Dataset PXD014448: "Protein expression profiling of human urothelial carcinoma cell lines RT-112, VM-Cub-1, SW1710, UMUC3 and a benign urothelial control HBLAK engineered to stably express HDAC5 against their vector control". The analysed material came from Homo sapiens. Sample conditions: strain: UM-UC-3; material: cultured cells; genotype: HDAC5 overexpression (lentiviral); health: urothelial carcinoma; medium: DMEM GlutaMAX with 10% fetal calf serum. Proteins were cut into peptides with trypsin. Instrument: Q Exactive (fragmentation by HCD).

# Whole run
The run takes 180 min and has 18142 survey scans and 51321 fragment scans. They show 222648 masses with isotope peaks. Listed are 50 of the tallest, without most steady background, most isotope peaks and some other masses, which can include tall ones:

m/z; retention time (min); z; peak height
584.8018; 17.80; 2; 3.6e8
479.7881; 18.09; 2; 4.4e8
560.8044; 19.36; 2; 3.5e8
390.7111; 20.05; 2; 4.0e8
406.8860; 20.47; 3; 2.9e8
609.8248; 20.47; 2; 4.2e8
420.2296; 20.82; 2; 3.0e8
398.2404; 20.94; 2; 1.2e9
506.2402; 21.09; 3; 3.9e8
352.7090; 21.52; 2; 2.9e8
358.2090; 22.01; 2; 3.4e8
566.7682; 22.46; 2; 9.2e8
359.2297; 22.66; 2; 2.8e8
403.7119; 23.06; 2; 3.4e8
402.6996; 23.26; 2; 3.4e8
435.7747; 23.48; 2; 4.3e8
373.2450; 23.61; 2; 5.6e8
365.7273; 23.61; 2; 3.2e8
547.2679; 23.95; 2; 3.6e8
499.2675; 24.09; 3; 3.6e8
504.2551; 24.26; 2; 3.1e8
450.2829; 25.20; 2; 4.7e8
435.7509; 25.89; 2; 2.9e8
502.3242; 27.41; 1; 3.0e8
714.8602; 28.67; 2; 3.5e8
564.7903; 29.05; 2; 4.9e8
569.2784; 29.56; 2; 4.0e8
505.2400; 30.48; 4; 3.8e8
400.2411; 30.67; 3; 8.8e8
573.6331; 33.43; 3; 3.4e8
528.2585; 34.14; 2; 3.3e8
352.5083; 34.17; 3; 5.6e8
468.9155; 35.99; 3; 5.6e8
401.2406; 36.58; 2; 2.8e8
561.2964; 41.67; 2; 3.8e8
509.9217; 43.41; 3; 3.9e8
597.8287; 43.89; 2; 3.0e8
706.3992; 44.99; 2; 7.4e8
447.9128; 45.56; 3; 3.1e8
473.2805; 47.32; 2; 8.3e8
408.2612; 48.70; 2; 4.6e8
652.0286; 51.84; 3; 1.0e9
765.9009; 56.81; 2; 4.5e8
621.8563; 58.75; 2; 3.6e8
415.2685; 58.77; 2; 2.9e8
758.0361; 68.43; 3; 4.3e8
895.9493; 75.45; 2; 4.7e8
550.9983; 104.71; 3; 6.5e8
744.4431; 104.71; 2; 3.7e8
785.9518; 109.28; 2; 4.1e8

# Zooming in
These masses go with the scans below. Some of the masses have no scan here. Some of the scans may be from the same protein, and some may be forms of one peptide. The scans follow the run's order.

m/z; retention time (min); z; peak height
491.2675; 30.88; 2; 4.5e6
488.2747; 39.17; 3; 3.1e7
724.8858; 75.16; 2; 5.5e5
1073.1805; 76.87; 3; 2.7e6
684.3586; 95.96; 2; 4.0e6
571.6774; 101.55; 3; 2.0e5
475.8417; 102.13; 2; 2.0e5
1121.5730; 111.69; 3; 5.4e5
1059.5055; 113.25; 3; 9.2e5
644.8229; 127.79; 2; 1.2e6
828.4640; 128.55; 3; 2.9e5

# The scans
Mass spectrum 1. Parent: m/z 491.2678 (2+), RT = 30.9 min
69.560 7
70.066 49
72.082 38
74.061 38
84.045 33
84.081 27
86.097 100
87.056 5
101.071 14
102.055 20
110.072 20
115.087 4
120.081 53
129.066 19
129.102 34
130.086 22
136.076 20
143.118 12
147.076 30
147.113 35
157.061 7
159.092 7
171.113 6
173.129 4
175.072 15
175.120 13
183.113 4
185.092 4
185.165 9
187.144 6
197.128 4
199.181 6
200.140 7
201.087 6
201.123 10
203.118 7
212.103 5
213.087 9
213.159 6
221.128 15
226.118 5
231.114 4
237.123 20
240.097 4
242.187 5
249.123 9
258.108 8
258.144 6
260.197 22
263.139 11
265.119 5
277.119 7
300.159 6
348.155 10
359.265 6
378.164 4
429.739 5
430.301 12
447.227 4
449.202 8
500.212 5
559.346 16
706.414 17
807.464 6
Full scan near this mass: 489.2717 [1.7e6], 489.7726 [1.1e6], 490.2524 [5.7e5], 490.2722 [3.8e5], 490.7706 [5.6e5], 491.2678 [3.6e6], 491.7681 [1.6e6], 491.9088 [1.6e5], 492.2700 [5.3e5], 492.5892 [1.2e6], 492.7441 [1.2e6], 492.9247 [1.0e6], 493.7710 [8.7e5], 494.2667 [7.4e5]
Interpreted peaks:
147.11  y1 +K
260.20  y2 +L
359.27  y3 +V
430.30  y4 +A
559.35  y5 +E
706.41  y6 +F
807.46  y7 +T
175.07  b2 +SS
129.10  y1-H2O
130.09  y1-NH3
242.19  y2-H2O
157.06  b2-H2O
258.11  b3-H2O
147.08  a2
143.12  int. AV-CO
171.11  int. AV
185.17  int. VL-CO
201.09  int. EA
213.16  int. VL
221.13  int. TF-CO
231.11  int. TF-H2O
249.12  int. TF
277.12  int. FE
348.16  int. FEA
378.16  int. TFE
447.23  int. FEAV
449.20  int. TFEA
72.08  imm(V)
74.06  imm(T)
84.05  imm(E-H2O)
84.08  imm(K-NH3)
86.10  imm(L/I)
102.06  imm(E)
120.08  imm(F)
Candidate peptides:
  SSTFEAVLK | very high
From: Ras-related protein Rab-32 (RAB32, Q13637)

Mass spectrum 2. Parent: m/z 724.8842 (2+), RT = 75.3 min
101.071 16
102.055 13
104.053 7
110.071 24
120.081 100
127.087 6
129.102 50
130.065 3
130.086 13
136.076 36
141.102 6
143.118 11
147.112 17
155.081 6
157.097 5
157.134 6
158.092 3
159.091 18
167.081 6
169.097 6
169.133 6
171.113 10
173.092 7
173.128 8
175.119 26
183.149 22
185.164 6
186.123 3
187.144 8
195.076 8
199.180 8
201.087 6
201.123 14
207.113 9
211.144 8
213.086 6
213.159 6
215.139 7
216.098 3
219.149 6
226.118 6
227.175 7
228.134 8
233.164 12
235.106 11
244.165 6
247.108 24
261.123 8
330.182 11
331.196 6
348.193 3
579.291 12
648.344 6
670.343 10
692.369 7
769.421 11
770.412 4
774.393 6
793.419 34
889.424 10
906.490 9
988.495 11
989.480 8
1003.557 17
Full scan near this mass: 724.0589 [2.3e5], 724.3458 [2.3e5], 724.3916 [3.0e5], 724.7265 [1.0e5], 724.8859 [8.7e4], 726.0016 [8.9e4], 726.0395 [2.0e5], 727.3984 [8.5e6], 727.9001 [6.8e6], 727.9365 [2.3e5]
Interpreted peaks:
147.11  y1 +K
244.17  y2 +P
331.20  y3 +S
774.39  y7
889.42  y8 +D
988.50  y9 +V
235.11  b2 +FS
348.19  b3 +L
1003.56  b9
129.10  y1-H2O
130.09  y1-NH3
670.34  y6-NH3
330.18  b3-H2O
207.11  a2
101.07  imm(Q)
120.08  imm(F)
Candidate peptides:
  FSLLVDSQLDSPK | very high
From: Contactin-associated protein 1 (CNTNAP1, P78357)

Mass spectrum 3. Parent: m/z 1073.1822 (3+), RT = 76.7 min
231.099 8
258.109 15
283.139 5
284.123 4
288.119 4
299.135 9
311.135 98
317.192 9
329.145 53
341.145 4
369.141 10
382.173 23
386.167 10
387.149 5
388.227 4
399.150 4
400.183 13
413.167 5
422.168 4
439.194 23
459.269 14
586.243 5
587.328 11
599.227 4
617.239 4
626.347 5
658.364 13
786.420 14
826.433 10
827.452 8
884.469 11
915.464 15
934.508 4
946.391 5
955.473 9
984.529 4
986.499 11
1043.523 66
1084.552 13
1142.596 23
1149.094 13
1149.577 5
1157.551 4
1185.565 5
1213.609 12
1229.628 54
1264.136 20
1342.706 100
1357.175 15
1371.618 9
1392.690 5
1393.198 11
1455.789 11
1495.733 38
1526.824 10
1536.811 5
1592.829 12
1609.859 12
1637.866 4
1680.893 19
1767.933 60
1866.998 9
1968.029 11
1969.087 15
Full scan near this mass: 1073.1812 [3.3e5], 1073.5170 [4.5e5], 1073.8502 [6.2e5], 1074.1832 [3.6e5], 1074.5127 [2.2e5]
Interpreted peaks:
317.19  y3 +AAR
388.23  y4 +A
459.27  y5 +A
587.33  y6 +Q
658.36  y7 +A
786.42  y8 +Q
915.46  y9 +E
986.50  y10 +A
1043.52  y11 +G
1142.60  y12 +V
1229.63  y13 +S
1342.71  y14 +L
1455.79  y15 +L
1526.82  y16 +A
329.15  b3 +EAQ
400.18  b4 +A
586.24  b6 +GE
1767.93  y18-H2O
884.47  y18-H2O(2+)
311.14  b3-H2O
382.17  b4-H2O
439.19  b5-H2O
231.10  int. ET
258.11  int. EQ
288.12  int. GET
386.17  int. QAGE
Candidate peptides:
  EAQAGETEEAETVSAM(+57.02)ALLSVGAEQAQAAAAR | very low
  EAQAGETE(+57.02)EAETVSAMALLSVGAEQAQAAAAR | very low
  EAQAGETEE(+57.02)AETVSAMALLSVGAEQAQAAAAR | very low
  EAQAGETEEAE(+57.02)TVSAMALLSVGAEQAQAAAAR | very low
Localization is not certain.
From: Histone deacetylase 5 (HDAC5, Q9UQL6), if the peptide is right

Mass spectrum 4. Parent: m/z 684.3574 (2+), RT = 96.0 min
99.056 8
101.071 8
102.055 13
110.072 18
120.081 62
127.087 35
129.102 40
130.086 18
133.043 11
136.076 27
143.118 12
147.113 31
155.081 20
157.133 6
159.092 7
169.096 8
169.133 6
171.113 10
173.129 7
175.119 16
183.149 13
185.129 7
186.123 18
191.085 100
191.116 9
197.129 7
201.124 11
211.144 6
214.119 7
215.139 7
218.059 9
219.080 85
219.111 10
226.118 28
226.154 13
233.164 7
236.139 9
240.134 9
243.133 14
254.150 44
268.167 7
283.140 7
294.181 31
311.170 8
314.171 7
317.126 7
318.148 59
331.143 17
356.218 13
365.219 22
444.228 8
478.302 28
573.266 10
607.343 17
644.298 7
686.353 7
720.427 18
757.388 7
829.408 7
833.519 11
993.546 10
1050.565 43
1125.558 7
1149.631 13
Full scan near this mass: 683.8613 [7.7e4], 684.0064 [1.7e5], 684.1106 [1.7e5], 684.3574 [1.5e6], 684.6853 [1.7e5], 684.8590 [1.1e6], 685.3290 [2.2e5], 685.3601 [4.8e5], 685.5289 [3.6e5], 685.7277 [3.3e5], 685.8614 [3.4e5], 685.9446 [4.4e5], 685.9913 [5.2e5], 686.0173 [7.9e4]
Interpreted peaks:
147.11  y1 +K
294.18  y2 +F
365.22  y3 +A
478.30  y4 +L
607.34  y5 +E
720.43  y6 +L
833.52  y7 +L
993.55  y8 +C(+57.02)
1050.57  y9 +G
1149.63  y10 +V
219.08  b2 +M(+15.99)A
318.15  b3 +V
129.10  y1-H2O
130.09  y1-NH3
155.08  b2-CH4SO
254.15  b3-CH4SO
311.17  b4-CH4SO
191.09  a2
143.12  int. AV-CO
157.13  int. LA-CO
171.11  int. AV
185.13  int. LA
191.12  int. AF-CO
215.14  int. LE-CO
218.06  int. GC(+57.02)
219.11  int. AF
243.13  int. LE
314.17  int. ELA
317.13  int. VGC(+57.02)
331.14  int. GC(+57.02)L
356.22  int. LLE
444.23  int. GC(+57.02)LL
102.06  imm(E)
120.08  imm(F)
133.04  imm(C(cam))
Candidate peptides:
  M(+15.99)AVGC(+57.02)LLELAFK | very high
From: Histone deacetylase 5 (HDAC5, Q9UQL6)

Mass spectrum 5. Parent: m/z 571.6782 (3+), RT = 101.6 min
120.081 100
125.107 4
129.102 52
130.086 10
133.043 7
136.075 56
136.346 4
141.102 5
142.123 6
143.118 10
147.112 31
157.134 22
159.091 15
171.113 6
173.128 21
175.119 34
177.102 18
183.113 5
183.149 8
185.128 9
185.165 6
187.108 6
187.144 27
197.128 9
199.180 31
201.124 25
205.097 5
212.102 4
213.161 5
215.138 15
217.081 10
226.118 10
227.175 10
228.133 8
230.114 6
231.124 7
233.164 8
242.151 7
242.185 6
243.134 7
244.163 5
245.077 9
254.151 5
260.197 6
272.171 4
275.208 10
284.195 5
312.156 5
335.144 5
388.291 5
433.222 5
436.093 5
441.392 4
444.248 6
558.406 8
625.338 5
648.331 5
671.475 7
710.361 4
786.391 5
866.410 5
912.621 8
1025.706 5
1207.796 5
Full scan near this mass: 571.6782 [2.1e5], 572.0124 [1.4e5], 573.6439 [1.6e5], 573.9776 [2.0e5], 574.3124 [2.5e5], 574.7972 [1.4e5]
Interpreted peaks:
147.11  y1 +K
275.21  y2 +K
388.29  y3 +L
671.48  y6 +LAV
912.62  y9 +GAL
1025.71  y10 +L
215.14  b2 +LT
444.25  b4 +QT
129.10  y1-H2O
130.09  y1-NH3
197.13  b2-H2O
187.14  a2
Candidate peptides:
  LTQTDELGALLAVLKK | very high
From: HEAT repeat-containing protein 6 (HEATR6, Q6AI08)

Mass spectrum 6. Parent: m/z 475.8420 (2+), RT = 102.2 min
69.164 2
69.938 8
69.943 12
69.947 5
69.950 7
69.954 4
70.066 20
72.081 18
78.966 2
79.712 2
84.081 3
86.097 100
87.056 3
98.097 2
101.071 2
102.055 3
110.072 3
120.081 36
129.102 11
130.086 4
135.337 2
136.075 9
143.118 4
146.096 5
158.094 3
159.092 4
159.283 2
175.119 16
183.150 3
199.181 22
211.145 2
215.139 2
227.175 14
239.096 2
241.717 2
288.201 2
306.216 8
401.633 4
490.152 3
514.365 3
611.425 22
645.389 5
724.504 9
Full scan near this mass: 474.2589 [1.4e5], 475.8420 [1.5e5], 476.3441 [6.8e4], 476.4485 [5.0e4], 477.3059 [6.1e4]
Interpreted peaks:
175.12  y1 +R
288.20  y2 +L
514.37  y4 +LL
611.43  y5 +P
306.22  y5(2+)
724.50  y6 +L
227.18  b2 +LL
158.09  y1-NH3
199.18  a2
183.15  int. LP-CO
211.15  int. LP
70.07  imm(P)
86.10  imm(L/I)
Candidate peptides:
  LLLPLLLR | high
From: Mediator of RNA polymerase II transcription subunit 12 (MED12, Q93074) (or a close relative)

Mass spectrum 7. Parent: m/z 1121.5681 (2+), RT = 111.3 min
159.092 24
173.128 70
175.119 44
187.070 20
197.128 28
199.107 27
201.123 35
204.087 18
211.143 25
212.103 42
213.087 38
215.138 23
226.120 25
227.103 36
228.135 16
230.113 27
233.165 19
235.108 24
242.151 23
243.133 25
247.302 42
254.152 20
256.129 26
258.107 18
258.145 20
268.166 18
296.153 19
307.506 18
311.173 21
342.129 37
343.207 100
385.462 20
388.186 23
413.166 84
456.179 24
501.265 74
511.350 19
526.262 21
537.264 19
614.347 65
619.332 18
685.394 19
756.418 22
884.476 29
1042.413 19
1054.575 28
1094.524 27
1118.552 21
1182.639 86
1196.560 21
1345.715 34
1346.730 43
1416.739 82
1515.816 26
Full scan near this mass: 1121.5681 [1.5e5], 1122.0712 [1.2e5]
Interpreted peaks:
388.19  y4
501.27  y5 +L
614.35  y6 +I
685.39  y7 +A
756.42  y8 +A
884.48  y9 +Q
1054.58  y11 +AV
1182.64  y13 +GA
1345.72  y14 +Y
1416.74  y15 +A
1515.82  y16 +V
201.12  b2 +SI
226.12  y2-H2O
227.10  y2-NH3
173.13  a2
242.15  int. AVA
258.15  int. LSG
342.13  int. PDE
413.17  int. PDEA
1346.73  y14 iso1
Candidate peptides:
  SINPDEAVAYGAAVQAAILSGD(-18.01)K | low
  SINPDEAVAYGAAVQAAILS(-18.01)GDK | very low
Localization is not certain.
From: Heat shock cognate 71 kDa protein (HSPA8, P11142)

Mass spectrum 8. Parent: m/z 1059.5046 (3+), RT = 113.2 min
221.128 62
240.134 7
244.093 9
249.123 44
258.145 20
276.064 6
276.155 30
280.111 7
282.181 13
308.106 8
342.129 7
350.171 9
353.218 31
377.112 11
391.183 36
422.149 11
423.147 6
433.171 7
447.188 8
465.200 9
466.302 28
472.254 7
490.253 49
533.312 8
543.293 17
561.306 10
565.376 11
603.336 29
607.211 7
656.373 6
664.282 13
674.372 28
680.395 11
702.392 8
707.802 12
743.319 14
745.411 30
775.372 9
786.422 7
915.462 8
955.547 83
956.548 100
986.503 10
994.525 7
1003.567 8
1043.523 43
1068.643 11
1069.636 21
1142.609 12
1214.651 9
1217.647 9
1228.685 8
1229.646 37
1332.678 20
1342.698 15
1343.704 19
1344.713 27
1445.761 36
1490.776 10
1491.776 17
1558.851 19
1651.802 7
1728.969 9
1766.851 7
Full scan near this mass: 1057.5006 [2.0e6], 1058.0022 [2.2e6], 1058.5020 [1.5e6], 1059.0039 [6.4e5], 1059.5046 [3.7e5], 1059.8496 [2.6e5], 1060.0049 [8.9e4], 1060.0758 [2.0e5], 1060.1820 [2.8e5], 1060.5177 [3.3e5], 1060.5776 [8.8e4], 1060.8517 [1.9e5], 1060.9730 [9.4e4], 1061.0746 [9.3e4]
Interpreted peaks:
786.42  y8
915.46  y9 +E
986.50  y10 +A
1043.52  y11 +G
1142.61  y12 +V
1229.65  y13 +S
1342.70  y14 +L
1343.70  y14 iso1
1344.71  y14 iso2
Candidate peptides:
  EAQAGETEEAETVSAM(+15.99)ALLSVGAEQAQAAAAR | low
From: Histone deacetylase 5 (HDAC5, Q9UQL6), if the peptide is right
Probably co-isolated: AATFGLILDDVSLTHLTFGK, 2+, precursor 1060.08. Ions: b6 561.31, y6 702.39, y11 1217.65, y12 1332.68, y13 1445.76, y14 1558.85

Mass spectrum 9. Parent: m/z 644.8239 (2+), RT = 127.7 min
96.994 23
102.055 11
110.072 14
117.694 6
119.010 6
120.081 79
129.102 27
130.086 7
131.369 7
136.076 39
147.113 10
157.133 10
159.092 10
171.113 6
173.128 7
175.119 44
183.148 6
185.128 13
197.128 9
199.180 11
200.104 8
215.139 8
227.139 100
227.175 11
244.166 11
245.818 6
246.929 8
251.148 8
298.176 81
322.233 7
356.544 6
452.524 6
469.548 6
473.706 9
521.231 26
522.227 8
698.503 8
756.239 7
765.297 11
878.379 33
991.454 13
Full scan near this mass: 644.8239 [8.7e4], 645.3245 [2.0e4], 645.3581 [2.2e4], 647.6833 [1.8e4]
Interpreted peaks:
175.12  y1 +R
521.23  y3 +WC(+57.02)
765.30  y5 +ED
878.38  y6 +L
227.14  b2 +(+42.01)-AL
298.18  b3 +A
157.13  int. LA-CO
185.13  int. LA
199.18  int. LL-CO
227.18  int. LL
102.06  imm(E)
159.09  imm(W)
Candidate peptides:
  (+42.01)-ALALLEDWC(+57.02)R | very high
From: Paraneoplastic antigen Ma2 (PNMA2, Q9UL42)

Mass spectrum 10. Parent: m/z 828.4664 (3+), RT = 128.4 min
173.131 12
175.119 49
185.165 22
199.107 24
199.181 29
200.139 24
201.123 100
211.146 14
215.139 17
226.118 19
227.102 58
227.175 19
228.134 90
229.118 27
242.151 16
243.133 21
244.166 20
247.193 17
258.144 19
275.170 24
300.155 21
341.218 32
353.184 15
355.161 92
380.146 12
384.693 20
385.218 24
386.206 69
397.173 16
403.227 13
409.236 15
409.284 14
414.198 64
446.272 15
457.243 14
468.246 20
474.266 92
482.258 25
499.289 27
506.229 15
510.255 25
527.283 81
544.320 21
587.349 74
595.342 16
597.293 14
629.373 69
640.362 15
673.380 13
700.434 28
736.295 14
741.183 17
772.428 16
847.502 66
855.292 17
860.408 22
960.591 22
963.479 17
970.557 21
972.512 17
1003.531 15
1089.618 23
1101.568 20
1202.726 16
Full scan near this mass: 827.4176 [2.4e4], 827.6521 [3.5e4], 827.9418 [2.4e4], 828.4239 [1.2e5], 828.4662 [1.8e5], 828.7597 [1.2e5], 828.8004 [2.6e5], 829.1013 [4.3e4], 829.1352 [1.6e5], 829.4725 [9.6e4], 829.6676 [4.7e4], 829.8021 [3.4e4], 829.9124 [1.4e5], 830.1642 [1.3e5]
Interpreted peaks:
275.17  y2 +QK
403.23  y3 +Q
474.27  y4 +A
587.35  y5 +L
700.43  y6 +L
847.50  y7 +F
960.59  y8 +L
1089.62  y9 +E
300.16  b3 +ADL
414.20  b4 +N
527.28  b5 +I
640.36  b6 +I
258.14  y2-NH3
385.22  y3-H2O
386.21  y3-NH3
457.24  y4-NH3
397.17  b4-NH3
510.26  b5-NH3
499.29  a5
341.22  int. LNI
355.16  int. PEQ
468.25  int. PEQL
Candidate peptides:
  ADLNIILSSPEQLELFLLAQQK | very high
From: Myb-binding protein 1A (MYBBP1A, Q9BQG0)

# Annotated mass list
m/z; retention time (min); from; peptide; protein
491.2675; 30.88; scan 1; SSTFEAVLK; RAB32
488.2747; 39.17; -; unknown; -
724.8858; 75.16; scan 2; FSLLVDSQLDSPK; CNTNAP1
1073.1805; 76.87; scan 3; EAQAGETEEAETVSAM(+57.02)ALLSVGAEQAQAAAAR (only a guess); HDAC5, if the peptide is right
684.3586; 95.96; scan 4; M(+15.99)AVGC(+57.02)LLELAFK; HDAC5
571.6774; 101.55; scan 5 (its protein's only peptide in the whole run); LTQTDELGALLAVLKK; HEATR6 (rests on one peptide)
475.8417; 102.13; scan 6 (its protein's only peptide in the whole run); LLLPLLLR; MED12 (or a close relative) (rests on one peptide)
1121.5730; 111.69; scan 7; SINPDEAVAYGAAVQAAILSGD(-18.01)K (site uncertain); HSPA8
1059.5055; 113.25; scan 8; EAQAGETEEAETVSAM(+15.99)ALLSVGAEQAQAAAAR (uncertain); HDAC5, if the peptide is right
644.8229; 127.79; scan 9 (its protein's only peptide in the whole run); (+42.01)-ALALLEDWC(+57.02)R; PNMA2 (rests on one peptide)
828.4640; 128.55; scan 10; ADLNIILSSPEQLELFLLAQQK; MYBBP1A